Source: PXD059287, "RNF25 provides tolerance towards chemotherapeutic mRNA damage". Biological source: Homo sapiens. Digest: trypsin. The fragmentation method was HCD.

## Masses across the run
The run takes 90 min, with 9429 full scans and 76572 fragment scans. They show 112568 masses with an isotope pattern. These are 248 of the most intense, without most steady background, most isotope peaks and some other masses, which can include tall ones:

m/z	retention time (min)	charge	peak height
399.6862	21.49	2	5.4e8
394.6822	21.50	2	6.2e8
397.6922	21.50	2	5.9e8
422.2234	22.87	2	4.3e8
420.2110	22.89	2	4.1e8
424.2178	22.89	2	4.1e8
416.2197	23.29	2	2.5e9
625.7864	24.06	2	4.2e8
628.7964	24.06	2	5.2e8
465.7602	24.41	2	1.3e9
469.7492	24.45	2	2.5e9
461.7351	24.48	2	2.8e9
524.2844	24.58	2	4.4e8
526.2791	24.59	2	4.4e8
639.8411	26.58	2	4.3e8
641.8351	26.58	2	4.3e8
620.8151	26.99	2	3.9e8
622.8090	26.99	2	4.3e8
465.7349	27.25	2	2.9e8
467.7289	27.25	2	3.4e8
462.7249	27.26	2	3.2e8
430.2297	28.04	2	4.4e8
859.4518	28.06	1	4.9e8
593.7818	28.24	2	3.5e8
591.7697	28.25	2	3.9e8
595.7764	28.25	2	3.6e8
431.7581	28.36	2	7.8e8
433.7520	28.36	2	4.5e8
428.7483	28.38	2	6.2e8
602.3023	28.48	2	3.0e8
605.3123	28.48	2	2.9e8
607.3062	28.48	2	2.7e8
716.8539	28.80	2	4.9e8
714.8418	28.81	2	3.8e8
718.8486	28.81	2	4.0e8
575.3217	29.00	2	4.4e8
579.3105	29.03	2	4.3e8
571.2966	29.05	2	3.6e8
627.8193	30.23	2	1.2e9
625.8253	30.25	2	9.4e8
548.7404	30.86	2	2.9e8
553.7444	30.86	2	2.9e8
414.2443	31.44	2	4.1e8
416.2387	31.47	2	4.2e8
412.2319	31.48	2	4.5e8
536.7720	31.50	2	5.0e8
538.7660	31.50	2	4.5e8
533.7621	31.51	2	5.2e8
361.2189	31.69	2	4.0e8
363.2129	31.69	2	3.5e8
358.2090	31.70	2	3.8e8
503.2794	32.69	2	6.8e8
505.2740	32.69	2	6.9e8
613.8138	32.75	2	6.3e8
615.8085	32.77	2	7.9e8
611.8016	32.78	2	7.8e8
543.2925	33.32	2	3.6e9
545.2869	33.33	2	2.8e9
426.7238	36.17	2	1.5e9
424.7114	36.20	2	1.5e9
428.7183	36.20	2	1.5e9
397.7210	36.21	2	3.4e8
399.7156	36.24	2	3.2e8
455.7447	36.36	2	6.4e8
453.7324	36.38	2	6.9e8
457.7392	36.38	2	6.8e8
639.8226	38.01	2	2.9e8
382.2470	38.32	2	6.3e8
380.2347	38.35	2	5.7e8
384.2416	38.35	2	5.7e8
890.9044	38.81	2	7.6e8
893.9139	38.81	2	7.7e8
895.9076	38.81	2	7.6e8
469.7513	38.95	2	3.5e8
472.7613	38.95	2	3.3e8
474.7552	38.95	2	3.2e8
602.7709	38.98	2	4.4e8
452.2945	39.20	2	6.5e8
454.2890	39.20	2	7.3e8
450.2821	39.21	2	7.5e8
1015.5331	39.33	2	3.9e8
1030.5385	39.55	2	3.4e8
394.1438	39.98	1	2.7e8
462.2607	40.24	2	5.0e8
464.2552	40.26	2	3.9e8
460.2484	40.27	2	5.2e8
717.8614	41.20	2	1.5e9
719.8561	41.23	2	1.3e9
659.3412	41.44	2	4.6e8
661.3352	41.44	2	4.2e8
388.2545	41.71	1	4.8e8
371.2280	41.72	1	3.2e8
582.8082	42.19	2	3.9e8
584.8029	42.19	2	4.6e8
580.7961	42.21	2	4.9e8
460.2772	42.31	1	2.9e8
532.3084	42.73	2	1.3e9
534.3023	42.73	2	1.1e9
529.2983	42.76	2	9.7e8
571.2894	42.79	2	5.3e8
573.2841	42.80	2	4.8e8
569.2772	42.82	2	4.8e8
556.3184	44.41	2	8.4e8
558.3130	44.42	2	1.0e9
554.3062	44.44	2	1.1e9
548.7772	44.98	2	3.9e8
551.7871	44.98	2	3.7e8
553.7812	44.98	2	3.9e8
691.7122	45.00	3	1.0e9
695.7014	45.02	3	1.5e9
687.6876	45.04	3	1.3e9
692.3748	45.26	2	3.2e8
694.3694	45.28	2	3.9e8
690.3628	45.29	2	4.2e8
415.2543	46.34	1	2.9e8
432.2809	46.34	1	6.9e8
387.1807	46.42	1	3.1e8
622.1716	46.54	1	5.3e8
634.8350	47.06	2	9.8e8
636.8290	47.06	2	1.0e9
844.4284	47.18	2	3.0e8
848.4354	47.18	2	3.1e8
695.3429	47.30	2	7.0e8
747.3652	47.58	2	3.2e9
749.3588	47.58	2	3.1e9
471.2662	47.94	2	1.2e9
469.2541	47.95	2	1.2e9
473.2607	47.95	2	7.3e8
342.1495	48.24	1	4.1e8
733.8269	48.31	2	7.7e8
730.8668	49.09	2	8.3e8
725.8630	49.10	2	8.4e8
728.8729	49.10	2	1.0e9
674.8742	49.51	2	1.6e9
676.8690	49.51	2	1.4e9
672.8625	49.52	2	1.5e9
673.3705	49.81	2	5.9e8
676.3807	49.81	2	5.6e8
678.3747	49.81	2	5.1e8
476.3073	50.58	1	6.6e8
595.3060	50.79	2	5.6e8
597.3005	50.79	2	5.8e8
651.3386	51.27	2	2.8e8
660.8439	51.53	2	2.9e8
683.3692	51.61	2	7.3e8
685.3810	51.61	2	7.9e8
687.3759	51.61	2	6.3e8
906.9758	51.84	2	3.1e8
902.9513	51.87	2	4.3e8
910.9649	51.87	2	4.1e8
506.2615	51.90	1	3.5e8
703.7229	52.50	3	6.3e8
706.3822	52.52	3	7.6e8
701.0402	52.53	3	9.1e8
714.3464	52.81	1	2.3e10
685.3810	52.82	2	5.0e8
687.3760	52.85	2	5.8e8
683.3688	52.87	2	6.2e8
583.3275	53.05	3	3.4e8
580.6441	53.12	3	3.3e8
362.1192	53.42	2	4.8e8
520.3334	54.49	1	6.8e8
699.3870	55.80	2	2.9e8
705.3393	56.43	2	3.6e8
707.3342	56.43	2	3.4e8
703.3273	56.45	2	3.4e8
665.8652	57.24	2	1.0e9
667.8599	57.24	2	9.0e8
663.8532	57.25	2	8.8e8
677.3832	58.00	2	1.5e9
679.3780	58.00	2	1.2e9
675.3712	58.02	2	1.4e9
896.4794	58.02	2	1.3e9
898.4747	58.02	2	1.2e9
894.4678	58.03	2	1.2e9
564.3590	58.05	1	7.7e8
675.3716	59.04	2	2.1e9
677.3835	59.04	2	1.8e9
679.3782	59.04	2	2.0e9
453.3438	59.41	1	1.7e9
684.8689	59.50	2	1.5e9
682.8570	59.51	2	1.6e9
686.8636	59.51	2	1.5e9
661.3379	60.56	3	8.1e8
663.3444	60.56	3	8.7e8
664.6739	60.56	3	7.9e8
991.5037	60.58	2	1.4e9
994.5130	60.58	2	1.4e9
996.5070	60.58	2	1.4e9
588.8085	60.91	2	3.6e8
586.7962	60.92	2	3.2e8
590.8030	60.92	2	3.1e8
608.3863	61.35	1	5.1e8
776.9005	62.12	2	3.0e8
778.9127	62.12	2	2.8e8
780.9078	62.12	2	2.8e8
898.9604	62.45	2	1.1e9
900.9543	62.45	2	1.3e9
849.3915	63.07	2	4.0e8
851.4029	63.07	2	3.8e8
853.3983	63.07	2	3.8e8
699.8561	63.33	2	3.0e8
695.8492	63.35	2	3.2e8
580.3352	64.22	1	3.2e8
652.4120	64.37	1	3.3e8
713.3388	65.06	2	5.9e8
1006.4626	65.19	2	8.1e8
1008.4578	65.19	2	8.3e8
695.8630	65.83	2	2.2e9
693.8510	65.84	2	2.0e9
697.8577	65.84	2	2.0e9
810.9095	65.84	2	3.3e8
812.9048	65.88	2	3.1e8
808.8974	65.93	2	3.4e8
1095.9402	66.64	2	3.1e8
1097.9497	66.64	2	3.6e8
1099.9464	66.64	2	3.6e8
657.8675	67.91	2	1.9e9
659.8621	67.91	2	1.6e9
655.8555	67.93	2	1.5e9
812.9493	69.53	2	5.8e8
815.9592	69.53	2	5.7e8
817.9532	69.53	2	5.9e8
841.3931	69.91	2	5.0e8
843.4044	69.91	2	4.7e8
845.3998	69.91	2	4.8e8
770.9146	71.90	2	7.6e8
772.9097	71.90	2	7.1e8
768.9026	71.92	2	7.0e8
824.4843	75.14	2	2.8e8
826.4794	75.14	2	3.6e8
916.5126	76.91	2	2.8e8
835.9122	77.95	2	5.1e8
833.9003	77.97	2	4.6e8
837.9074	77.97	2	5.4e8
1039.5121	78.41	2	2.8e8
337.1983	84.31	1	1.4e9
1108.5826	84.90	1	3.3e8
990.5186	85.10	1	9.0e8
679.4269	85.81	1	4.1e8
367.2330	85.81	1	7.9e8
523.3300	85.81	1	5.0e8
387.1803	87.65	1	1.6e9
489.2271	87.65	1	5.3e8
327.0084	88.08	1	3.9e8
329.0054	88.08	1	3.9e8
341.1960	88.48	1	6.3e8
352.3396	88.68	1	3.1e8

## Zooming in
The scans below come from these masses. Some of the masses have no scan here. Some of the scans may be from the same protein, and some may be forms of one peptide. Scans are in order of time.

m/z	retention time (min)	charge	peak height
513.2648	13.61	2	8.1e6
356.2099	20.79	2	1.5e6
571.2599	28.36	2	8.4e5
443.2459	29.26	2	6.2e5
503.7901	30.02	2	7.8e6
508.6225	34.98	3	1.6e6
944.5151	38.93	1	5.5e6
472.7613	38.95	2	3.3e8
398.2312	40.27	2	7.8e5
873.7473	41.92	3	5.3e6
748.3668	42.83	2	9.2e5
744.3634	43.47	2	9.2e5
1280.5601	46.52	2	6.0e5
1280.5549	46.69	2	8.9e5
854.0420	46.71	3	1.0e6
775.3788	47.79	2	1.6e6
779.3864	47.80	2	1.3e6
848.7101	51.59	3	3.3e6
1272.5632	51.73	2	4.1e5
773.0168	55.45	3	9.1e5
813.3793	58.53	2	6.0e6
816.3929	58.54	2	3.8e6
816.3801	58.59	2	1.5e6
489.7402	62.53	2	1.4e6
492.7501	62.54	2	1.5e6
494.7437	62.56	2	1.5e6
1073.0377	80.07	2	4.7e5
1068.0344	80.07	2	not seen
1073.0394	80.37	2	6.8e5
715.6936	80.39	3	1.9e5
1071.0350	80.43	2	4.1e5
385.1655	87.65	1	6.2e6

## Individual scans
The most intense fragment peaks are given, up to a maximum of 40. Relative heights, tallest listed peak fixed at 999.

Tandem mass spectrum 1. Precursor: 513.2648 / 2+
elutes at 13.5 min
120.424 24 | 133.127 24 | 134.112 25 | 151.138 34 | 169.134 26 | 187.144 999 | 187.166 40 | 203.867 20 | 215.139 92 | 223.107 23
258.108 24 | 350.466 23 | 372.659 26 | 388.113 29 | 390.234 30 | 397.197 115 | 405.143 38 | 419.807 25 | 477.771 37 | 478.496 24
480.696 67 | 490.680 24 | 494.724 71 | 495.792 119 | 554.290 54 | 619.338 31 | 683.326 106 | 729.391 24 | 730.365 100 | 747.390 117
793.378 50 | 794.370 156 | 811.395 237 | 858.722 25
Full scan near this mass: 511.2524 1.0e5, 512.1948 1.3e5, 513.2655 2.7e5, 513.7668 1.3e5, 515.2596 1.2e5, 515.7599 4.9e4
Identified fragments: none
Sequence: no reliable match

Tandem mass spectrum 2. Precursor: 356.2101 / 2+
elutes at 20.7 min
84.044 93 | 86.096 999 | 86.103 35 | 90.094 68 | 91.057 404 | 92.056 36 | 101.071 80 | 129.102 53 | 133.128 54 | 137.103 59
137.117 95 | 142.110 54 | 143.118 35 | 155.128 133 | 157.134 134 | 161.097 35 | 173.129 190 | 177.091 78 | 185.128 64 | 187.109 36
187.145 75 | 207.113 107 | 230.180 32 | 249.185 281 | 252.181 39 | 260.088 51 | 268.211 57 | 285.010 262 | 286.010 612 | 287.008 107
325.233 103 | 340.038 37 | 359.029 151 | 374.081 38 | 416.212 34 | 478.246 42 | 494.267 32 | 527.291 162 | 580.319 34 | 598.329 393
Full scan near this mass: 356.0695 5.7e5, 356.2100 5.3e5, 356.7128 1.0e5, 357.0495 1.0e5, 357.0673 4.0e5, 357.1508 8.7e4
Identified fragments:
  155.128 y1
  268.211 y2
  325.233 y3
  527.291 y5
  598.329 y6
  185.128 b2
  137.117 y1-H2O
  580.319 y6-H2O
  157.134 a2
  260.088 internal-SDG
  86.096 Imm-L/I
Sequence: IASDGLK(+8)
How sure: near certain
Close rivals: n/a
From: Small ribosomal subunit protein eS1 (RPS3A, P61247)

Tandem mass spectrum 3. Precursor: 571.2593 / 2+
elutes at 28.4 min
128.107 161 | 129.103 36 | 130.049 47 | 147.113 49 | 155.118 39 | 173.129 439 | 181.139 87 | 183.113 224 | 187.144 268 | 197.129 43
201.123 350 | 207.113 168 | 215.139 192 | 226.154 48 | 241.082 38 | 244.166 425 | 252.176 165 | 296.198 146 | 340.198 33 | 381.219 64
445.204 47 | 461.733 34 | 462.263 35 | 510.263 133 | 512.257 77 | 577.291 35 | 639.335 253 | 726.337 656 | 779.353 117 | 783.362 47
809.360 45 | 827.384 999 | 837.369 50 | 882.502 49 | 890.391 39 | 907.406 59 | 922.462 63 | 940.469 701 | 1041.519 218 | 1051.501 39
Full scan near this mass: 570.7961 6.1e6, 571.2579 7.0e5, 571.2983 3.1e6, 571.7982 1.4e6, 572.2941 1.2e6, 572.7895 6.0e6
Identified fragments:
  462.263 y4
  577.291 y5
  779.353 y7
  907.406 y8
  890.391 y8-NH3
  445.204 y8-H2O++
  207.113 a2
Sequence: SFQSDDSSLR
How sure: very likely
Close rivals: n/a
From: Mis18-binding protein 1 (MIS18BP1, Q6P0N0)

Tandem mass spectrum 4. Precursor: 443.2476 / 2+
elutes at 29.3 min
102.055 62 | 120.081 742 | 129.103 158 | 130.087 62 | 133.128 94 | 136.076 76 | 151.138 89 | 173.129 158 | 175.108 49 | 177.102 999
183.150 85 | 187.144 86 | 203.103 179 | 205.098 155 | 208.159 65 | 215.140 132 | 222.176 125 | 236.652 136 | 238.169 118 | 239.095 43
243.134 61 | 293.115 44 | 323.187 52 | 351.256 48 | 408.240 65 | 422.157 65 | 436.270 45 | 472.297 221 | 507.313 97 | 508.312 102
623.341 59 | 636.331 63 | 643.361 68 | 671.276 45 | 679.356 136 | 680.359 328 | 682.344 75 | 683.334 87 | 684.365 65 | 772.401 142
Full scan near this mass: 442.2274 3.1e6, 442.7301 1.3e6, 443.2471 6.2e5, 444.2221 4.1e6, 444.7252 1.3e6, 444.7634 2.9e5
Identified fragments:
  151.138 y1
  238.169 y2
  351.256 y3
  643.361 y5
  772.401 y6
  243.134 b2
  133.128 y1-H2O
  215.140 a2
  102.055 Imm-E
  136.076 Imm-Y
Sequence: IEEYISK(+4)
How sure: likely
Close rivals: LEEYISK(+4) (long shot)
From: Myelin regulatory factor (MYRF, Q9Y2G1) (or a close relative), if the peptide is right

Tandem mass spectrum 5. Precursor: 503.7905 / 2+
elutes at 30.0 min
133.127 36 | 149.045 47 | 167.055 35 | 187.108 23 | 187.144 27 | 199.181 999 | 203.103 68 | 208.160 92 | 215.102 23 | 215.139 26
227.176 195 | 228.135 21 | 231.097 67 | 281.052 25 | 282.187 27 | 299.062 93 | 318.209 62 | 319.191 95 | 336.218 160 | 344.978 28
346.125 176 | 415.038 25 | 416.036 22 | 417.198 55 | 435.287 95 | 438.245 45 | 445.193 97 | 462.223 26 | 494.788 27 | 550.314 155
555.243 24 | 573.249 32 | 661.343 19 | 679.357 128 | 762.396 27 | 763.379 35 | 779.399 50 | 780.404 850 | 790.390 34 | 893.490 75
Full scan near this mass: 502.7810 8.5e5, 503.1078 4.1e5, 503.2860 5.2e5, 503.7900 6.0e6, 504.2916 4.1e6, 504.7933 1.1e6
Identified fragments:
  208.160 y2
  336.218 y3
  435.287 y4
  550.314 y5
  679.357 y6
  780.404 y7
  893.490 y8
  227.176 b2
  133.127 y1-H2O
  318.209 y3-H2O
  319.191 y3-NH3
  661.343 y6-H2O
  762.396 y7-H2O
  763.379 y7-NH3
  438.245 y8-H2O++
  199.181 a2
  494.788 precursor-H2O++
  187.108 internal-DV-CO
  187.144 internal-IT-CO
  203.103 internal-TE-CO
  215.102 internal-DV
  215.139 internal-IT
  228.135 internal-VQ
  231.097 internal-TE
  346.125 internal-TED
  445.193 internal-TEDV
Sequence: LITEDVQGK(+4)
How sure: near certain
Close rivals: n/a
From: Small ribosomal subunit protein eS1 (RPS3A, P61247)

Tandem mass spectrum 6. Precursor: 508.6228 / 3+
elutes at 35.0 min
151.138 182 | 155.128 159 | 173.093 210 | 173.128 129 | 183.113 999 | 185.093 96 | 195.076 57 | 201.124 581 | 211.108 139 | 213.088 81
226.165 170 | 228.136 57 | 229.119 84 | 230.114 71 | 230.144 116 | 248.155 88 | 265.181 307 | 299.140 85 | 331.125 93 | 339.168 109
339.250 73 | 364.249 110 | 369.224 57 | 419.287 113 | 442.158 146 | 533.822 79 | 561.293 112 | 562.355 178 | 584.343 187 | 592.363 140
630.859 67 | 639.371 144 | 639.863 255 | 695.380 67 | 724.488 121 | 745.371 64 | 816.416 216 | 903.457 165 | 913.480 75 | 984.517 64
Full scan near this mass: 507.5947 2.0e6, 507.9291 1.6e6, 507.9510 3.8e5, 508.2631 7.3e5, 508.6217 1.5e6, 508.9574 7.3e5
Identified fragments:
  151.138 y1
  265.181 y2
  364.249 y3
  592.363 y5
  724.488 y6
  419.287 y7++
  533.822 y9++
  584.343 y10++
  229.119 b2
  248.155 y2-NH3
  639.371 y11-H2O++
  639.863 y11-NH3++
  211.108 b2-H2O
  339.168 b3-H2O
  201.124 a2
  228.136 internal-VQ
  230.114 internal-QT
  331.125 internal-TND
Sequence: EVQTNDLK(+4)EVVNK(+4)
How sure: near certain
Close rivals: n/a
From: Small ribosomal subunit protein eS1 (RPS3A, P61247)

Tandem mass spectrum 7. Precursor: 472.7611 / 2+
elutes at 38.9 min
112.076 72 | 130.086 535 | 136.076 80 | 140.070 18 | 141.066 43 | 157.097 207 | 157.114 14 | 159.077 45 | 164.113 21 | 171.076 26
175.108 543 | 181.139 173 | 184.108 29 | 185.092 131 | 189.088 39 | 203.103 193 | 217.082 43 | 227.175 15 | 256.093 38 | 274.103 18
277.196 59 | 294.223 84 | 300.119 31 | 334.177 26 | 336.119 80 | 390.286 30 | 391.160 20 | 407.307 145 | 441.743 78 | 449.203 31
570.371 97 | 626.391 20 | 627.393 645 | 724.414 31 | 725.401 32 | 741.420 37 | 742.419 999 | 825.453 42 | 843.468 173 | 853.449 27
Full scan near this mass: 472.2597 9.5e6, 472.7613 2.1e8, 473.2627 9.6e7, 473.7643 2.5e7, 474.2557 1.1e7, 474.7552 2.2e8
Identified fragments:
  181.139 y1
  294.223 y2
  407.307 y3
  570.371 y4
  627.393 y5
  742.419 y6
  843.468 y7
  203.103 b2
  164.113 y1-NH3
  277.196 y2-NH3
  724.414 y6-H2O
  825.453 y7-H2O
  185.092 b2-H2O
  300.119 b3-H2O
  175.108 a2
  189.088 internal-TD-CO
  217.082 internal-TD
  227.175 internal-LL
  256.093 internal-TDG-H2O
  274.103 internal-TDG
  334.177 internal-GYL
  336.119 internal-DGY
  449.203 internal-DGYL
  136.076 Imm-Y
Sequence: TTDGYLLR(+6)
How sure: near certain
Close rivals: n/a
From: Small ribosomal subunit protein eS1 (RPS3A, P61247)

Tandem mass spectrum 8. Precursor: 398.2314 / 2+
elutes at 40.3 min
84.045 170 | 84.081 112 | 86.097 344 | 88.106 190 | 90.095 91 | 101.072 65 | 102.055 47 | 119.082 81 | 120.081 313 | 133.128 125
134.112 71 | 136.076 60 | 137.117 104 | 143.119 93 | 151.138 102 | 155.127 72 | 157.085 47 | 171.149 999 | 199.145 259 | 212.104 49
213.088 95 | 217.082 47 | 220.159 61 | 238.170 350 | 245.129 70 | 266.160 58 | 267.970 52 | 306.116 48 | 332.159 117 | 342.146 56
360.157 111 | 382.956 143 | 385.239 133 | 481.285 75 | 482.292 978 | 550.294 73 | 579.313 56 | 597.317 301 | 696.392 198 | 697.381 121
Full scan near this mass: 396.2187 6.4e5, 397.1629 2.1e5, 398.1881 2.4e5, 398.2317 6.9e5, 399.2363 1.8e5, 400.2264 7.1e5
Identified fragments:
  151.138 y1
  238.170 y2
  385.239 y3
  482.292 y4
  597.317 y5
  696.392 y6
  199.145 b2
  133.128 y1-H2O
  134.112 y1-NH3
  220.159 y2-H2O
  579.313 y5-H2O
  171.149 a2
  213.088 internal-DP
  245.129 internal-PF
  332.159 internal-PFS
  360.157 internal-DPF
  120.081 Imm-F
Sequence: VVDPFSK(+4)
How sure: near certain
Close rivals: n/a
From: Small ribosomal subunit protein eS1 (RPS3A, P61247)

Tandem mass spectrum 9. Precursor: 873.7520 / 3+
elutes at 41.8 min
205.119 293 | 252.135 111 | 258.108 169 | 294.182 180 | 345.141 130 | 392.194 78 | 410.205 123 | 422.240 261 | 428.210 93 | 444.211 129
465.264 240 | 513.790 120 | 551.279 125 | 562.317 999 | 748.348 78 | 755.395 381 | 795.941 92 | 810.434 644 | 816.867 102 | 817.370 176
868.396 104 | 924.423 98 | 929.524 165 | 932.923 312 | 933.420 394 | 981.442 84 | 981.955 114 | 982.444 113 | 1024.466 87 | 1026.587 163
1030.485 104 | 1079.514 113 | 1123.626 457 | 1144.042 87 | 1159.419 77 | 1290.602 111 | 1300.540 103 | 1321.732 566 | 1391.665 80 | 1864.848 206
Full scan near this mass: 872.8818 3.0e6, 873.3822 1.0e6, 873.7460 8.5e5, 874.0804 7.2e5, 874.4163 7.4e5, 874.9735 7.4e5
Identified fragments:
  205.119 y2
  755.395 y7
  1290.602 y12
  345.141 b4
  868.396 b16++
  1864.848 b17
  932.923 b17++
  981.442 b18++
  1079.514 b20++
  444.211 y4-H2O
  1030.485 y9-NH3
  924.423 b17-NH3++
  294.182 internal-PPV
  422.240 internal-PPVQ
  933.420 b17++ M+1
Sequence: ATGDETGAK(gg)VERADGYEPPVQESV
How sure: very likely
Close rivals: n/a
From: Small ribosomal subunit protein eS1 (RPS3A, P61247)

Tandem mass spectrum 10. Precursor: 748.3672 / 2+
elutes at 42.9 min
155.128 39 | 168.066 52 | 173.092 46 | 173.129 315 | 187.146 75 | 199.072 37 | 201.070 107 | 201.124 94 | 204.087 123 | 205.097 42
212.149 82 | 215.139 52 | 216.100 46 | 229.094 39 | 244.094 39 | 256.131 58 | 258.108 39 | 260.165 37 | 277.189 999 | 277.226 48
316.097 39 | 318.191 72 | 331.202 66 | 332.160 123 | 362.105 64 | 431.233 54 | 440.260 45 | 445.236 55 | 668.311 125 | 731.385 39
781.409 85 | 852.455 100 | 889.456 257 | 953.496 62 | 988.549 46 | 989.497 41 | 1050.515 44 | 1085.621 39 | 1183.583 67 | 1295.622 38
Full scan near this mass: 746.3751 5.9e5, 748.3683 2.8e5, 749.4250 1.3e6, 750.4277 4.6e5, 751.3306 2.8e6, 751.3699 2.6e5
Identified fragments:
  155.128 y1
  212.149 y2
  440.260 y4
  668.311 y5
  781.409 y6
  852.455 y7
  953.496 y8
  1295.622 y11
  201.124 b2
  1050.515 y9-NH3
  173.129 a2
Sequence: SINNNTAIC[+125.0477]VEGK[+8.0142]
How sure: very likely
Close rivals: n/a
From: Mis18-binding protein 1 (MIS18BP1, Q6P0N0)

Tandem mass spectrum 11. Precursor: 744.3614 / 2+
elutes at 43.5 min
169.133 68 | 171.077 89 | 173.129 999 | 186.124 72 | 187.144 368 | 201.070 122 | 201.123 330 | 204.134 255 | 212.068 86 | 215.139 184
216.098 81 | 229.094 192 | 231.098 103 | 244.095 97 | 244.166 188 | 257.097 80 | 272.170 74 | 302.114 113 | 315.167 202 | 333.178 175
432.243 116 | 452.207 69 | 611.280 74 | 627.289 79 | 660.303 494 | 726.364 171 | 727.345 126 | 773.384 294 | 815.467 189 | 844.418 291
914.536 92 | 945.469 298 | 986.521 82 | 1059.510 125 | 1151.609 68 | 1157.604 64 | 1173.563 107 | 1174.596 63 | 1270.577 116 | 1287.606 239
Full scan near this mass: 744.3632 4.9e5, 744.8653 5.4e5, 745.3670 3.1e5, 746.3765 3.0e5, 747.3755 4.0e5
Against scan 10, this peptide measures about 8.01 Da lighter. The peaks in common include scan 10's b2. Moved by the same mass: scan 10's y2 to 204.134, y4 to 432.243, y5 to 660.303, y6 to 773.384, y8 to 945.469.
Identified fragments:
  204.134 y2
  333.178 y3
  432.243 y4
  660.303 y5
  773.384 y6
  844.418 y7
  945.469 y8
  1059.510 y9
  1173.563 y10
  1287.606 y11
  201.123 b2
  315.167 b3
  186.124 y2-H2O
  1270.577 y11-NH3
  173.129 a2
  216.098 internal-NT
  229.094 internal-NN
Sequence: SINNNTAIC[+125.0477]VEGK
How sure: very likely
Close rivals: n/a
From: Mis18-binding protein 1 (MIS18BP1, Q6P0N0)

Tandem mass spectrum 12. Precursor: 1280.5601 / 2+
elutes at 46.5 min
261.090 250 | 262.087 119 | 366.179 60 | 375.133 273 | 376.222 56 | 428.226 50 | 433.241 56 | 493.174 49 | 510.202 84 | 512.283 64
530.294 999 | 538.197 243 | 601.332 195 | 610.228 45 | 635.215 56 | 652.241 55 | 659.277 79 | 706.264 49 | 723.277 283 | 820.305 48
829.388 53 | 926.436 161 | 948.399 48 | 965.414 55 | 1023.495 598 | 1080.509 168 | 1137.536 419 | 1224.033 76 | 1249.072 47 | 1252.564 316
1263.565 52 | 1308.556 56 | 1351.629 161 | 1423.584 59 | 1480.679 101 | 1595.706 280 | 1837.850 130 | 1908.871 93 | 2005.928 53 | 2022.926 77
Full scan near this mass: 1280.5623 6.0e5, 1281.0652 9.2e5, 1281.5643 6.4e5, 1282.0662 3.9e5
Identified fragments:
  376.222 y4
  433.241 y5
  530.294 y6
  601.332 y7
  829.388 y8
  926.436 y9
  1023.495 y10
  1080.509 y11
  1137.536 y12
  1252.564 y13
  1351.629 y14
  1480.679 y15
  1595.706 y16
  1837.850 y17
  1908.871 y18
  2022.926 y19
  1224.033 y22++
  261.090 b2
  375.133 b3
  538.197 b4
  652.241 b5
  723.277 b6
  965.414 b7
  1308.556 b10
  1423.584 b11
  512.283 y6-H2O
  635.215 b5-NH3
  659.277 b6-CH4SO
  948.399 b7-NH3
  510.202 a4
  262.087 internal-M[+15.9949]N
  428.226 internal-NAK[+114.0429]
Sequence: [+42.0106]-AM[+15.9949]NYNAK[+114.0429]DEVDGGPPC[+125.0477]APGGTAK
How sure: very likely
Close rivals: n/a
From: Cell cycle control protein 50A (TMEM30A, Q9NV96)

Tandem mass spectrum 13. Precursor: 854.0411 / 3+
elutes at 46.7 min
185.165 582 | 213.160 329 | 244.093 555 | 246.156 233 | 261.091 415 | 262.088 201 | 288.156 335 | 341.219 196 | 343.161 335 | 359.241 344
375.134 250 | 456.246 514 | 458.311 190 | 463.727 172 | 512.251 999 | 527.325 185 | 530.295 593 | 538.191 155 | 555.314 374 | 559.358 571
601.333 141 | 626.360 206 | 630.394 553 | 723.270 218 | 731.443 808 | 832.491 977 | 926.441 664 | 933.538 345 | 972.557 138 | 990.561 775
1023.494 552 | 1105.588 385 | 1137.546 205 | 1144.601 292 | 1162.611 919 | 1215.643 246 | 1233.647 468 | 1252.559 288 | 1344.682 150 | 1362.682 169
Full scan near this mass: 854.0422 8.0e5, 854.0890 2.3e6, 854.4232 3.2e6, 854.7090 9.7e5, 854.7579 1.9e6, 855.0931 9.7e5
The same neutral mass as scan 12, in a different charge state and at about the same time. Recurring here: scan 12's b3, b6, y6, y7, y9, y10, y12 and y13.
Identified fragments:
  530.295 y6
  601.333 y7
  926.441 y9
  463.727 y9++
  1023.494 y10
  512.251 y10++
  1137.546 y12
  1252.559 y13
  261.091 b2
  375.134 b3
  723.270 b6
Sequence: [+42.0106]-AM[+15.9949]NYNAK[+114.0429]DEVDGGPPC[+125.0477]APGGTAK
How sure: very likely
Close rivals: n/a
From: Cell cycle control protein 50A (TMEM30A, Q9NV96)

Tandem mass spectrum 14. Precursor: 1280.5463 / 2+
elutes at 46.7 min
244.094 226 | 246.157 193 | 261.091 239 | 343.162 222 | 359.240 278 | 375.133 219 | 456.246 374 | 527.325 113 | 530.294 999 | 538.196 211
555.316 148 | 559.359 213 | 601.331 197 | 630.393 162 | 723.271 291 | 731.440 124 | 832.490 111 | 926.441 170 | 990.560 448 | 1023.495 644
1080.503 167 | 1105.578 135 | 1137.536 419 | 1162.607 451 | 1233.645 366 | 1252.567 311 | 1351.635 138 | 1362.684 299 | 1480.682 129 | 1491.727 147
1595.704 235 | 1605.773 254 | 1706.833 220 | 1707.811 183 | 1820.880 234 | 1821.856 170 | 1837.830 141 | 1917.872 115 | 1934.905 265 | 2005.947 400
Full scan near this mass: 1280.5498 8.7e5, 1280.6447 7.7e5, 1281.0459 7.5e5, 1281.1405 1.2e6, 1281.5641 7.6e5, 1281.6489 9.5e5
The same neutral mass as scan 13, in a different charge state and at about the same time. Recurring here: scan 13's b3, b6, y6, y7, y9, y10, y12 and y13.
Identified fragments:
  530.294 y6
  601.331 y7
  926.441 y9
  1023.495 y10
  1137.536 y12
  1252.567 y13
  1351.635 y14
  1480.682 y15
  1595.704 y16
  1837.830 y17
  261.091 b2
  375.133 b3
  538.196 b4
  723.271 b6
Sequence: [+42.0106]-AM[+15.9949]NYNAK[+114.0429]DEVDGGPPC[+125.0477]APGGTAK
How sure: very likely
Close rivals: n/a
From: Cell cycle control protein 50A (TMEM30A, Q9NV96)

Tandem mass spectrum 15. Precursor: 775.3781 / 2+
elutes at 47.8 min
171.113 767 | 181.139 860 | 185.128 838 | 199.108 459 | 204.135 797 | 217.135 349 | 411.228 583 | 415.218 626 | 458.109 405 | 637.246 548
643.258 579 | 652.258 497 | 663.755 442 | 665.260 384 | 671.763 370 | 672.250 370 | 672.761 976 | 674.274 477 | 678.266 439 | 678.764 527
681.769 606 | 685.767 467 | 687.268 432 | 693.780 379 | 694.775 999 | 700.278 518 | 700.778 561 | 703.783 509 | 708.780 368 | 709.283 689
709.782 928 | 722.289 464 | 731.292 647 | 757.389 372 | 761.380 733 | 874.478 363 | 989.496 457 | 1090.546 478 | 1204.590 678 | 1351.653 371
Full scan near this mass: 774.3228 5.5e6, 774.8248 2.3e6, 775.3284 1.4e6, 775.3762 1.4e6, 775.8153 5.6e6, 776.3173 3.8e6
Identified fragments:
  204.135 y2
  761.380 y8
  874.478 y9
  989.496 y10
  1090.546 y11
  1204.590 y12
  1351.653 y13
  199.108 b2
  171.113 a2
Sequence: TPFNTDLGENSGIGK
How sure: near certain
Close rivals: n/a
From: Mis18-binding protein 1 (MIS18BP1, Q6P0N0)

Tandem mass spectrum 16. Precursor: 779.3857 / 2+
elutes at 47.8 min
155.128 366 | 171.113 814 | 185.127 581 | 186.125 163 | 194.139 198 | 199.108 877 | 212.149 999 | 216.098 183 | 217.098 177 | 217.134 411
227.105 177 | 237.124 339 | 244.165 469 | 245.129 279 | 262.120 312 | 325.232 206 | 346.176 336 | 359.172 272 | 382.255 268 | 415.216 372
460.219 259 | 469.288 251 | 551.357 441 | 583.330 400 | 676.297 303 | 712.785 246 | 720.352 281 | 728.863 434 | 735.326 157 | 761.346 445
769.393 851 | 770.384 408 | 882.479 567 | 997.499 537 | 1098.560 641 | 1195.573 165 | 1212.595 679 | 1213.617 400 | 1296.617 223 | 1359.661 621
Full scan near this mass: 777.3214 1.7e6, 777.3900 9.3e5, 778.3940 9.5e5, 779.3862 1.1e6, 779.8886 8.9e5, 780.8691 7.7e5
Relative to scan 15, this peptide measures about 8.02 Da heavier. Recurring here: that scan's b2. Moved by the same mass: scan 15's y2 to 212.149, y8 to 769.393, y9 to 882.479, y10 to 997.499, y11 to 1098.560.
Identified fragments:
  155.128 y1
  212.149 y2
  325.232 y3
  382.255 y4
  469.288 y5
  583.330 y6
  769.393 y8
  882.479 y9
  997.499 y10
  1098.560 y11
  1212.595 y12
  1359.661 y13
  728.863 y14++
  199.108 b2
  346.176 b3
  460.219 b4
  676.297 b6
  194.139 y2-H2O
  1195.573 y12-NH3
  720.352 y14-NH3++
  171.113 a2
  770.384 precursor-H2O++
  216.098 internal-NT
  217.134 internal-PF-CO
  245.129 internal-PF
  262.120 internal-FN
  359.172 internal-PFN
Sequence: TPFNTDLGENSGIGK(+8)
How sure: near certain
Close rivals: n/a
From: Mis18-binding protein 1 (MIS18BP1, Q6P0N0)

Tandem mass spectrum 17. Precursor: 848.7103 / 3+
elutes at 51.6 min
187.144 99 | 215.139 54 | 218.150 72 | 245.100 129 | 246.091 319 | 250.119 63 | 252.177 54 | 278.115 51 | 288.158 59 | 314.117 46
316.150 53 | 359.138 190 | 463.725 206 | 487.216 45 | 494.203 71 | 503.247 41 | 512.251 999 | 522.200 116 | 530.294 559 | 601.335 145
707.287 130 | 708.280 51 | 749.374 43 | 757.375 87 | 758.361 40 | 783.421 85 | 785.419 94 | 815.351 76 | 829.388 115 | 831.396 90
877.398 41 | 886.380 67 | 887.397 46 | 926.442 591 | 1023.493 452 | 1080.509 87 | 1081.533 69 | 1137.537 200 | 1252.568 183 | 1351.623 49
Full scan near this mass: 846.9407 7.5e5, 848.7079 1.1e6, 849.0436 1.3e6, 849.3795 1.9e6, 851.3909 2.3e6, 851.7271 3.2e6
Against scan 14, the neutral mass is about 15.97 Da lighter. The peaks in common include that scan's y6, y7, y9, y10, y12, y13 and y14. Shifted by that mass: that scan's b6 to 707.287.
Identified fragments:
  218.150 y2
  530.294 y6
  601.335 y7
  829.388 y8
  926.442 y9
  463.725 y9++
  1023.493 y10
  512.251 y10++
  1080.509 y11
  1137.537 y12
  1252.568 y13
  1351.623 y14
  359.138 b3
  522.200 b4
  707.287 b6
  503.247 y10-H2O++
  246.091 internal-MN
  250.119 internal-NY-CO
  278.115 internal-NY
  487.216 internal-K[+114.0429]DE
Sequence: [+42.0106]-AMNYNAK[+114.0429]DEVDGGPPC[+125.0477]APGGTAK
How sure: very likely
Close rivals: n/a
From: Cell cycle control protein 50A (TMEM30A, Q9NV96)

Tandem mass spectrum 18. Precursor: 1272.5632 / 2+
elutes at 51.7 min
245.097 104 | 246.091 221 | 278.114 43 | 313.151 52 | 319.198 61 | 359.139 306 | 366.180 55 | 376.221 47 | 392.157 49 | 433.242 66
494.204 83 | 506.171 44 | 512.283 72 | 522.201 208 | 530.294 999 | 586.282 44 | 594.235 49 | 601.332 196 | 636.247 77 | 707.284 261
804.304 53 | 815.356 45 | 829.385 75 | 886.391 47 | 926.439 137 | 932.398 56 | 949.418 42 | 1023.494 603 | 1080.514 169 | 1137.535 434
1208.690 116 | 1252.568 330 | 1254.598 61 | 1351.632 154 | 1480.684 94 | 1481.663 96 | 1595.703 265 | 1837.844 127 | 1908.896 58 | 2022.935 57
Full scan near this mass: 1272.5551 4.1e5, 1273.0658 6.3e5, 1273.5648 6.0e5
Same neutral mass as scan 17, in a different charge state and at about the same time. Shared peaks include that scan's y7, y8, y9, y10, y11, y12, y13 and y14.
Identified fragments:
  319.198 y3
  376.221 y4
  433.242 y5
  530.294 y6
  601.332 y7
  829.385 y8
  926.439 y9
  1023.494 y10
  1080.514 y11
  1137.535 y12
  1252.568 y13
  1351.632 y14
  1480.684 y15
  1595.703 y16
  1837.844 y17
  1908.896 y18
  2022.935 y19
  245.097 b2
  359.139 b3
  522.201 b4
  636.247 b5
  707.284 b6
  949.418 b7
  512.283 y6-H2O
  932.398 b7-NH3
  494.204 a4
  246.091 internal-MN
  278.114 internal-NY
  313.151 internal-PGGT
  392.157 internal-NYN
  586.282 internal-K[+114.0429]DEV
Sequence: [+42.0106]-AMNYNAK[+114.0429]DEVDGGPPC[+125.0477]APGGTAK
How sure: very likely
Close rivals: n/a
From: Cell cycle control protein 50A (TMEM30A, Q9NV96)

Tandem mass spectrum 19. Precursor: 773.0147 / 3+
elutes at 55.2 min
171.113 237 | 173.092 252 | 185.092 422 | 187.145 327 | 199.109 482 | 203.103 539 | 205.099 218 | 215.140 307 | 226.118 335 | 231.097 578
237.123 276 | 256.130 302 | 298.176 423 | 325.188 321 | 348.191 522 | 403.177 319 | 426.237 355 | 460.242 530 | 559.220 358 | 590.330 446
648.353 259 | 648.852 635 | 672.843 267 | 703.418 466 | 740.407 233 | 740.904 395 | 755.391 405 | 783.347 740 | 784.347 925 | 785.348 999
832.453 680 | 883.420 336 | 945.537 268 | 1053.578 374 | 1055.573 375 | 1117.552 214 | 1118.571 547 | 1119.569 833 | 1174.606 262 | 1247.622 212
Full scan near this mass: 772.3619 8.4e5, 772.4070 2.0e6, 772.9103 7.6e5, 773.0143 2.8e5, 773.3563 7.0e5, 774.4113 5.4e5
Identified fragments:
  348.191 y3
  590.330 y4
  703.418 y5
  832.453 y6
  945.537 y7
  1174.606 y9
  173.092 b2
  256.130 b3-H2O
Sequence: ATTTYDFDC[+125.0477]DNLELK[+114.0429]SNK
How sure: very likely
Close rivals: n/a
From: Mis18-binding protein 1 (MIS18BP1, Q6P0N0)

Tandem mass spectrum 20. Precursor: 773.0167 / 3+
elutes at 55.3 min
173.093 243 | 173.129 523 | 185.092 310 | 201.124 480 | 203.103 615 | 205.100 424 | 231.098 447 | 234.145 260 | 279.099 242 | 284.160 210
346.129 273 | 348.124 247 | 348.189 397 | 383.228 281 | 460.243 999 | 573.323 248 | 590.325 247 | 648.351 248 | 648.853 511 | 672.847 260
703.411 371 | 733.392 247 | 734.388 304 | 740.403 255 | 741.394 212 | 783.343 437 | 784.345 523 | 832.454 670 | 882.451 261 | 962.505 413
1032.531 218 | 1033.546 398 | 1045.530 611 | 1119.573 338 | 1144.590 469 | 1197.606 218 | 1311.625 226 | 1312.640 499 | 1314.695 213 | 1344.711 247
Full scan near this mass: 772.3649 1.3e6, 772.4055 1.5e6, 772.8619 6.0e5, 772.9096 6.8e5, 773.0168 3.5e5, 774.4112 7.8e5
Same precursor as scan 19 and at about the same time. The peaks in common include scan 19's b2, y3, y4, y5 and y6.
Identified fragments:
  348.189 y3
  590.325 y4
  703.411 y5
  832.454 y6
  173.093 b2
Sequence: ATTTYDFDC[+125.0477]DNLELK[+114.0429]SNK
How sure: very likely
Close rivals: n/a
From: Mis18-binding protein 1 (MIS18BP1, Q6P0N0)

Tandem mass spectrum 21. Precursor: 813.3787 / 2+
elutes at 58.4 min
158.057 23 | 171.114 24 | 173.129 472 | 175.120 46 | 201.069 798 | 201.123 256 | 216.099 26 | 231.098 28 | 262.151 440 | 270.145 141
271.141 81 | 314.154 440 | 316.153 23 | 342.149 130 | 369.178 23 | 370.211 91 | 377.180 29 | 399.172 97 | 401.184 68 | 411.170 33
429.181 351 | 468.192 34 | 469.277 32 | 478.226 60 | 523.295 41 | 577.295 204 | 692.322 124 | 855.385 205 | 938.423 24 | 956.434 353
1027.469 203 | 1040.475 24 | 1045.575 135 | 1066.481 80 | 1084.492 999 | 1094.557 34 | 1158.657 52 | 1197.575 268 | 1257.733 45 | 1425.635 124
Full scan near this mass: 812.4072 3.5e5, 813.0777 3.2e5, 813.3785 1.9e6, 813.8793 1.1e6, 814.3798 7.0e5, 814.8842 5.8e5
Identified fragments:
  175.120 y1
  262.151 y2
  377.180 y3
  478.226 y4
  577.295 y5
  692.322 y6
  855.385 y7
  956.434 y8
  1027.469 y9
  1084.492 y10
  1197.575 y11
  1425.635 y12
  201.123 b2
  429.181 b3
  938.423 y8-H2O
  1066.481 y10-H2O
  411.170 b3-H2O
  173.129 a2
  401.184 a3
  171.114 internal-IG
  314.154 internal-LC[+125.0477]-CO
  316.153 internal-DVT
  342.149 internal-LC[+125.0477]
  399.172 internal-C[+125.0477]IG
Sequence: SLC[+125.0477]IGATYDVTDSR
How sure: very likely
Close rivals: n/a
From: Pescadillo homolog (PES1, O00541)

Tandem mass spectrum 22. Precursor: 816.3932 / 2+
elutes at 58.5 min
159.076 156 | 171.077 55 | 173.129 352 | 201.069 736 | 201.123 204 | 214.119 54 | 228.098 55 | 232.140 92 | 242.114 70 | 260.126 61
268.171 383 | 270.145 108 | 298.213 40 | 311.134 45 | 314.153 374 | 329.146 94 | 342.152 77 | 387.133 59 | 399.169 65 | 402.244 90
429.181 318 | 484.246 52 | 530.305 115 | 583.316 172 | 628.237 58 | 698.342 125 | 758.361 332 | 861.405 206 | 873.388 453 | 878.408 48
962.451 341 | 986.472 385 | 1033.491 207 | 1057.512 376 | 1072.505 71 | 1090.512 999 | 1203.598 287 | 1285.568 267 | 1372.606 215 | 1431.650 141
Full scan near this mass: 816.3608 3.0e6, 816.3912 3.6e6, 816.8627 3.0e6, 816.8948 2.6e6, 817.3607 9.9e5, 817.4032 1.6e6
Relative to scan 21, the neutral mass is about 6.03 Da heavier. The peaks in common include scan 21's b2 and b3. Shifted by that mass: scan 21's y4 to 484.246, y5 to 583.316, y6 to 698.342, y7 to 861.405, y8 to 962.451.
Identified fragments:
  268.171 y2
  484.246 y4
  583.316 y5
  698.342 y6
  861.405 y7
  962.451 y8
  1033.491 y9
  1090.512 y10
  1203.598 y11
  1431.650 y12
  201.123 b2
  429.181 b3
  1072.505 y10-H2O
  173.129 a2
  399.169 internal-C[+125.0477]IG
Sequence: SLC[+125.0477]IGATYDVTDSR[+6.0201]
How sure: very likely
Close rivals: n/a
From: Pescadillo homolog (PES1, O00541)

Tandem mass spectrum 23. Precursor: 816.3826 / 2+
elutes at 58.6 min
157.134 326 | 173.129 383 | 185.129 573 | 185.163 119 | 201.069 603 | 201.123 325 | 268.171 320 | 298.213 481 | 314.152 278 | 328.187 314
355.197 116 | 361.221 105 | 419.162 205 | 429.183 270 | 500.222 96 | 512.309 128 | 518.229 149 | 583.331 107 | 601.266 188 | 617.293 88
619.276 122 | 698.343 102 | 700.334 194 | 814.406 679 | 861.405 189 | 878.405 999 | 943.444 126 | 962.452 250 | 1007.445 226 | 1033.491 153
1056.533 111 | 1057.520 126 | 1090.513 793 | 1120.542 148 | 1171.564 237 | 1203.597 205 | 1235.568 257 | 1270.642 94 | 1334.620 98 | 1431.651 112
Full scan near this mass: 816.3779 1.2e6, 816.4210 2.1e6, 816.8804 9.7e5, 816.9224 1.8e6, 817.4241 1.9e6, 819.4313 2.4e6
The same precursor as scan 22 and at about the same time. The peaks in common include that scan's y2, y6, y7, y8, y9, y10, y11 and y12.
Identified fragments:
  268.171 y2
  698.343 y6
  861.405 y7
  962.452 y8
  1033.491 y9
  1090.513 y10
  1203.597 y11
  1431.651 y12
  201.123 b2
  429.183 b3
  173.129 a2
Sequence: SLC[+125.0477]IGATYDVTDSR[+6.0201]
How sure: very likely
Close rivals: n/a
From: Pescadillo homolog (PES1, O00541)

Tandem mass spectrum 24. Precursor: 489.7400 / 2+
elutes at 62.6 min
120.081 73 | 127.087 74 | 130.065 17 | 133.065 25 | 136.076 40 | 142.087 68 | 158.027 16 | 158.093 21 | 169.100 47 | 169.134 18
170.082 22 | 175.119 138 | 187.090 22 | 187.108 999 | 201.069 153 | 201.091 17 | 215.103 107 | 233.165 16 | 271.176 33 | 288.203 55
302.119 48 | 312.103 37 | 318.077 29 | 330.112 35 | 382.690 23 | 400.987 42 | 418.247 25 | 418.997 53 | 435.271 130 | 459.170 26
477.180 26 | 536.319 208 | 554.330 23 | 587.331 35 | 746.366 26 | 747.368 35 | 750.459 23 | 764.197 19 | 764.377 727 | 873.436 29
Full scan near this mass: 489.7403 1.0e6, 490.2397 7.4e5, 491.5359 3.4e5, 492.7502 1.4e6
Identified fragments:
  175.119 y1
  288.203 y2
  435.271 y3
  536.319 y4
  764.377 y5
  382.690 y5++
  215.103 b2
  158.093 y1-NH3
  271.176 y2-NH3
  418.247 y3-NH3
  746.366 y5-H2O
  187.108 a2
  302.119 internal-C[+125.0477]T-CO
  312.103 internal-C[+125.0477]T-H2O
  330.112 internal-C[+125.0477]T
  459.170 internal-C[+125.0477]TF-H2O
  477.180 internal-C[+125.0477]TF
  120.081 Imm-F
Sequence: DVC[+125.0477]TFLR
How sure: very likely
Close rivals: n/a
From: Cytochrome c1, heme protein, mitochondrial (CYC1, P08574)

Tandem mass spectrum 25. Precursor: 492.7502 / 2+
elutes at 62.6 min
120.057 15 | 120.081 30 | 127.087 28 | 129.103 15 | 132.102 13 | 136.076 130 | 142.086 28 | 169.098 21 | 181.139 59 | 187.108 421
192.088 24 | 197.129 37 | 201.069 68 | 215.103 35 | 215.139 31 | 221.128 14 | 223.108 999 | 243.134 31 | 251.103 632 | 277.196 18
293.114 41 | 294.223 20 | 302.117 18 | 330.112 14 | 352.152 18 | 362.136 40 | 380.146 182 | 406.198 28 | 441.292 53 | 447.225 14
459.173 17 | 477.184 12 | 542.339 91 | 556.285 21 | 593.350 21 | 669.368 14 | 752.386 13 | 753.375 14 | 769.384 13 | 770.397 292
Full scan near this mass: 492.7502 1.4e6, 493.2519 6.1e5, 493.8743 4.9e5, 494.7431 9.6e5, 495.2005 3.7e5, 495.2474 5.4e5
Relative to scan 24, the neutral mass is about 6.02 Da heavier. The peaks in common include scan 24's b2. Moved by the same mass: that scan's y1 to 181.139, y2 to 294.223, y3 to 441.292, y4 to 542.339, y5 to 770.397.
Identified fragments:
  181.139 y1
  294.223 y2
  441.292 y3
  542.339 y4
  770.397 y5
  215.103 b2
  277.196 y2-NH3
  752.386 y5-H2O
  753.375 y5-NH3
  187.108 a2
  459.173 internal-C[+125.0477]TF-H2O
  477.184 internal-C[+125.0477]TF
  120.081 Imm-F
Sequence: DVC[+125.0477]TFLR[+6.0201]
How sure: very likely
Close rivals: n/a
From: Cytochrome c1, heme protein, mitochondrial (CYC1, P08574)

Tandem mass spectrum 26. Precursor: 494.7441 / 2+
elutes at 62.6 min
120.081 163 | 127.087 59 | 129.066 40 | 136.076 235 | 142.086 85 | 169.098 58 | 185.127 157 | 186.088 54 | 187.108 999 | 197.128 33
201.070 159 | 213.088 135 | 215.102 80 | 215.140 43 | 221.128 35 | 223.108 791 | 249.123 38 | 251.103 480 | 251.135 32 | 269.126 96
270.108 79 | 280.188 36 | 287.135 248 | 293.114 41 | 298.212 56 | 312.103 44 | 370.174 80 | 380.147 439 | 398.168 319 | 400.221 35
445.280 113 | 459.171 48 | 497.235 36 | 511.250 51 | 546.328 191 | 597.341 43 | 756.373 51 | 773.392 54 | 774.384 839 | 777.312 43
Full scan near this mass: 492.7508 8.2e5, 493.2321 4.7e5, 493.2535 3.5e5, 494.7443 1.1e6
Relative to scan 24, this peptide measures about 10.01 Da heavier. Recurring here: scan 24's b2. Shifted by that mass: that scan's y1 to 185.127, y2 to 298.212, y3 to 445.280, y4 to 546.328, y5 to 774.384.
Identified fragments:
  185.127 y1
  298.212 y2
  445.280 y3
  546.328 y4
  774.384 y5
  215.102 b2
  756.373 y5-H2O
  187.108 a2
  221.128 internal-TF-CO
  249.123 internal-TF
  120.081 Imm-F
Sequence: DVC[+125.0477]TFLR[+10.0083]
How sure: very likely
Close rivals: n/a
From: Cytochrome c1, heme protein, mitochondrial (CYC1, P08574)

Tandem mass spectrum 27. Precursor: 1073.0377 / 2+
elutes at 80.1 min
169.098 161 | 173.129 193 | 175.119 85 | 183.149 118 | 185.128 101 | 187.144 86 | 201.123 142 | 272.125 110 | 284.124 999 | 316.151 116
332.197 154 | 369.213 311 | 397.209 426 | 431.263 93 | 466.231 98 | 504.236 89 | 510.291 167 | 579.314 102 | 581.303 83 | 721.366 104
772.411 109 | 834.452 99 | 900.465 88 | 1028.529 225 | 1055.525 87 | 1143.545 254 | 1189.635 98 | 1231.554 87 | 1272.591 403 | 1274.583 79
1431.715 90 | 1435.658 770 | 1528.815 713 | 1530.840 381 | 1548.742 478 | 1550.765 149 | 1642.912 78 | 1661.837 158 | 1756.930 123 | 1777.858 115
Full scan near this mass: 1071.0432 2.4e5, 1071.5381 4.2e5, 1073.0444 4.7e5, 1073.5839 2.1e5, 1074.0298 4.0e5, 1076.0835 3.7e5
Identified fragments:
  185.128 y1
  332.197 y2
  431.263 y3
  772.411 y5
  900.465 y6
  1028.529 y7
  1143.545 y8
  1272.591 y9
  1435.658 y10
  1548.742 y11
  1661.837 y12
  201.123 b2
  369.213 b4
  466.231 b5-H2O
  579.314 b6-H2O
  173.129 a2
  169.098 internal-PA
  284.124 internal-PAD
  397.209 internal-LPAD
  510.291 internal-PADIL
Sequence: SLPADILYEDQQC[+125.0477]LVFR[+10.0083]
How sure: very likely
Close rivals: n/a
From: Adenosine 5'-monophosphoramidase HINT2 (HINT2, Q9BX68)

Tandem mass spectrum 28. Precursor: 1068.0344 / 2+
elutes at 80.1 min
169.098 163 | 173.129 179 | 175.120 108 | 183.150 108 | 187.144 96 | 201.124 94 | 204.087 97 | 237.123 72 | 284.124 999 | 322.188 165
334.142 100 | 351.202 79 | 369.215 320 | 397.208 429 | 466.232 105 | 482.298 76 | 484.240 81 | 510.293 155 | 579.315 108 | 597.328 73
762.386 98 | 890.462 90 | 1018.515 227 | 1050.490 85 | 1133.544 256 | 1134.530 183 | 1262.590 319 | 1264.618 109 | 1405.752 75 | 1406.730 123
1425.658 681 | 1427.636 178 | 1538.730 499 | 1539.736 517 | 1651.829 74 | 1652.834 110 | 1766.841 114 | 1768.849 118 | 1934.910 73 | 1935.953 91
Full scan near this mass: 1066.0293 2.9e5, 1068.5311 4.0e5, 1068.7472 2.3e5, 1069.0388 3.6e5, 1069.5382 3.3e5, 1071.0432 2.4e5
Compared with scan 27, the neutral mass is about 10.01 Da lighter. Recurring here: that scan's b2 and b4. Moved by the same mass: that scan's y1 to 175.120, y2 to 322.188, y5 to 762.386, y6 to 890.462, y7 to 1018.515.
Identified fragments:
  175.120 y1
  322.188 y2
  762.386 y5
  890.462 y6
  1018.515 y7
  1133.544 y8
  1262.590 y9
  1425.658 y10
  1538.730 y11
  1651.829 y12
  1766.841 y13
  1934.910 y15
  201.124 b2
  369.215 b4
  484.240 b5
  597.328 b6
  351.202 b4-H2O
  466.232 b5-H2O
  579.315 b6-H2O
  173.129 a2
  169.098 internal-PA
  284.124 internal-PAD
  397.208 internal-LPAD
  510.293 internal-PADIL
  1539.736 y11 M+1
  1652.834 y12 M+1
Sequence: SLPADILYEDQQC[+125.0477]LVFR
How sure: very likely
Close rivals: n/a
From: Adenosine 5'-monophosphoramidase HINT2 (HINT2, Q9BX68)

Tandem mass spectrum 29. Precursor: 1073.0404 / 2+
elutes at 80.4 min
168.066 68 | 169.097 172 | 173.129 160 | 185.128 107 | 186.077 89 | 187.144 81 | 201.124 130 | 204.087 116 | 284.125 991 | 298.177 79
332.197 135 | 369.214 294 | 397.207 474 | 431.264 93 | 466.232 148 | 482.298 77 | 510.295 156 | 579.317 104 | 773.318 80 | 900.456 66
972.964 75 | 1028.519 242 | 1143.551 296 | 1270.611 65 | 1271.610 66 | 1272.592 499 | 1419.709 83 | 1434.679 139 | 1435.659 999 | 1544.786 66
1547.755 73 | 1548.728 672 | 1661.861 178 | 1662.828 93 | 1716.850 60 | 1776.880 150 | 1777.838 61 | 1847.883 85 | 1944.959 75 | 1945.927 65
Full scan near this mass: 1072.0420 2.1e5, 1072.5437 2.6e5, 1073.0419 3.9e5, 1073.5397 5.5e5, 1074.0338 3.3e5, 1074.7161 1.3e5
Same precursor as scan 27 and at about the same time. Recurring here: that scan's y2, y3, y6, y7, y8, y9, y10 and y11.
Identified fragments:
  185.128 y1
  332.197 y2
  431.264 y3
  900.456 y6
  1028.519 y7
  1143.551 y8
  1272.592 y9
  1435.659 y10
  1548.728 y11
  1847.883 y14
  1944.959 y15
  972.964 y15++
  201.124 b2
  298.177 b3
  369.214 b4
  466.232 b5-H2O
  579.317 b6-H2O
  173.129 a2
  169.097 internal-PA
  284.125 internal-PAD
  397.207 internal-LPAD
  510.295 internal-PADIL
Sequence: SLPADILYEDQQC[+125.0477]LVFR[+10.0083]
How sure: very likely
Close rivals: n/a
From: Adenosine 5'-monophosphoramidase HINT2 (HINT2, Q9BX68)

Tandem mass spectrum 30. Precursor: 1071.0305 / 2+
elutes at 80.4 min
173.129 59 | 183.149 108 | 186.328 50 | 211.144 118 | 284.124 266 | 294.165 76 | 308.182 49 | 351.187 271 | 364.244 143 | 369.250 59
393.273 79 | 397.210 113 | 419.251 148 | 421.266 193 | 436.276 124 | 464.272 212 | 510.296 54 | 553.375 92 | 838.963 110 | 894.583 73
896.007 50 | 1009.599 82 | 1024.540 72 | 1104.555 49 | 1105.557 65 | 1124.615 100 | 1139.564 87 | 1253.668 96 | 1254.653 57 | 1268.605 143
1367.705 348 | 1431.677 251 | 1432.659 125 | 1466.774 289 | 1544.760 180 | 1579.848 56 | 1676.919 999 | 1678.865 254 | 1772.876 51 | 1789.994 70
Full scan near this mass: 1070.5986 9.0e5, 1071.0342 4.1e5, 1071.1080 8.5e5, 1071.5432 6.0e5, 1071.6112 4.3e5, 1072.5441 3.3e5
Identified fragments:
  1024.540 y7
  1139.564 y8
  1268.605 y9
  1431.677 y10
  1544.760 y11
  1772.876 y13
  173.129 a2
Sequence: SLPADILYEDQQC[+125.0477]LVFR[+6.0201]
How sure: very likely
Close rivals: n/a
From: Adenosine 5'-monophosphoramidase HINT2 (HINT2, Q9BX68)

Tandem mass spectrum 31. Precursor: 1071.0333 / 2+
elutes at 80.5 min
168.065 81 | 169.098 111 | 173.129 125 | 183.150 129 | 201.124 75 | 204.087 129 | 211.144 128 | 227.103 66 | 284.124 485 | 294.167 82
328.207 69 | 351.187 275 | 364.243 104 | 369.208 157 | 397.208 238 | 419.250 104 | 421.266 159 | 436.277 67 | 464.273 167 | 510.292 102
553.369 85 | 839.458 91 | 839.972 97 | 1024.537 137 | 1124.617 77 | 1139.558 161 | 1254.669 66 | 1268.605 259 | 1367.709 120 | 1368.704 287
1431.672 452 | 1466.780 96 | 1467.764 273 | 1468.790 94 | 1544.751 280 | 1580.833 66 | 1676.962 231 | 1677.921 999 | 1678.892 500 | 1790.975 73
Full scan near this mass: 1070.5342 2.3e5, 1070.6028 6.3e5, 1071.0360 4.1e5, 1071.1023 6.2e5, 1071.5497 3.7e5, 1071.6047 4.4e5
The same precursor as scan 30 and at about the same time. The peaks in common include that scan's y7, y8, y9, y10 and y11.
Identified fragments:
  328.207 y2
  1024.537 y7
  1139.558 y8
  1268.605 y9
  1431.672 y10
  1544.751 y11
  201.124 b2
  369.208 b4
  173.129 a2
  284.124 internal-PAD
  397.208 internal-LPAD
  510.292 internal-PADIL
Sequence: SLPADILYEDQQC[+125.0477]LVFR[+6.0201]
How sure: very likely
Close rivals: n/a
From: Adenosine 5'-monophosphoramidase HINT2 (HINT2, Q9BX68)

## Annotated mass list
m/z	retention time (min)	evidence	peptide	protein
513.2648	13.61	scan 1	unlabelled	-
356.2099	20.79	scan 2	IASDGLK(+8)	RPS3A
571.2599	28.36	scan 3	SFQSDDSSLR	MIS18BP1
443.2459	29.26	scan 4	IEEYISK(+4) (uncertain)	MYRF (or a close relative), if the peptide is right
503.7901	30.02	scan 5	LITEDVQGK(+4)	RPS3A
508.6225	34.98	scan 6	EVQTNDLK(+4)EVVNK(+4)	RPS3A
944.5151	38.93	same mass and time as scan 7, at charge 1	TTDGYLLR(+6)	RPS3A
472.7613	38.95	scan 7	TTDGYLLR(+6)	RPS3A
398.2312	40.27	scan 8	VVDPFSK(+4)	RPS3A
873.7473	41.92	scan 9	ATGDETGAK(gg)VERADGYEPPVQESV	RPS3A
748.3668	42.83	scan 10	SINNNTAIC[+125.0477]VEGK[+8.0142]	MIS18BP1
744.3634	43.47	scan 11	SINNNTAIC[+125.0477]VEGK	MIS18BP1
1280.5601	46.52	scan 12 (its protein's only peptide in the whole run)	[+42.0106]-AM[+15.9949]NYNAK[+114.0429]DEVDGGPPC[+125.0477]APGGTAK	TMEM30A (rests on one peptide)
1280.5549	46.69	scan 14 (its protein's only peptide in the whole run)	[+42.0106]-AM[+15.9949]NYNAK[+114.0429]DEVDGGPPC[+125.0477]APGGTAK	TMEM30A (rests on one peptide)
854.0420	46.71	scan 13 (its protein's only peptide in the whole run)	[+42.0106]-AM[+15.9949]NYNAK[+114.0429]DEVDGGPPC[+125.0477]APGGTAK	TMEM30A (rests on one peptide)
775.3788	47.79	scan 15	TPFNTDLGENSGIGK	MIS18BP1
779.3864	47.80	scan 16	TPFNTDLGENSGIGK(+8)	MIS18BP1
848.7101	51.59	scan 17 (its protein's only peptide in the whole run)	[+42.0106]-AMNYNAK[+114.0429]DEVDGGPPC[+125.0477]APGGTAK	TMEM30A (rests on one peptide)
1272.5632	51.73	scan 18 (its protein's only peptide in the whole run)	[+42.0106]-AMNYNAK[+114.0429]DEVDGGPPC[+125.0477]APGGTAK	TMEM30A (rests on one peptide)
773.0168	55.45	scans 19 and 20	ATTTYDFDC[+125.0477]DNLELK[+114.0429]SNK	MIS18BP1
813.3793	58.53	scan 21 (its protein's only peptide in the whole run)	SLC[+125.0477]IGATYDVTDSR	PES1 (rests on one peptide)
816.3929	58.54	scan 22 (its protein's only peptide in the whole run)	SLC[+125.0477]IGATYDVTDSR[+6.0201]	PES1 (rests on one peptide)
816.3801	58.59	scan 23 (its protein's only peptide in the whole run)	SLC[+125.0477]IGATYDVTDSR[+6.0201]	PES1 (rests on one peptide)
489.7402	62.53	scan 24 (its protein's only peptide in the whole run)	DVC[+125.0477]TFLR	CYC1 (rests on one peptide)
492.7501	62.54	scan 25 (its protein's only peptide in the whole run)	DVC[+125.0477]TFLR[+6.0201]	CYC1 (rests on one peptide)
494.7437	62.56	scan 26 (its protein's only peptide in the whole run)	DVC[+125.0477]TFLR[+10.0083]	CYC1 (rests on one peptide)
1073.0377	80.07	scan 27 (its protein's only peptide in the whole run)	SLPADILYEDQQC[+125.0477]LVFR[+10.0083]	HINT2 (rests on one peptide)
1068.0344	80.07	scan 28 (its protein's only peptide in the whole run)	SLPADILYEDQQC[+125.0477]LVFR	HINT2 (rests on one peptide)
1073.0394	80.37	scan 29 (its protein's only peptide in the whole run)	SLPADILYEDQQC[+125.0477]LVFR[+10.0083]	HINT2 (rests on one peptide)
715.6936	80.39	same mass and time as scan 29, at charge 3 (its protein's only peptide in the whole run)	SLPADILYEDQQC[+125.0477]LVFR[+10.0083]	HINT2 (rests on one peptide)
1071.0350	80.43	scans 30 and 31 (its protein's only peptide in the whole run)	SLPADILYEDQQC[+125.0477]LVFR[+6.0201]	HINT2 (rests on one peptide)
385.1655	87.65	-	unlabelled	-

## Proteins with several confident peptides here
- Scans 2, 5, 6, 7, 8 and 9: 6 peptides of Small ribosomal subunit protein eS1 (RPS3A, P61247). These scans cover residues 21-27, 57-63, 86-94, 129-136, 175-187 and 241-264 of its 264 residues.
- Scans 3, 10, 11, 15, 16, 19 and 20: 4 peptides of Mis18-binding protein 1 (MIS18BP1, Q6P0N0). These scans cover residues 172-181, 392-404, 520-537 and 1094-1108 of its 1132 residues.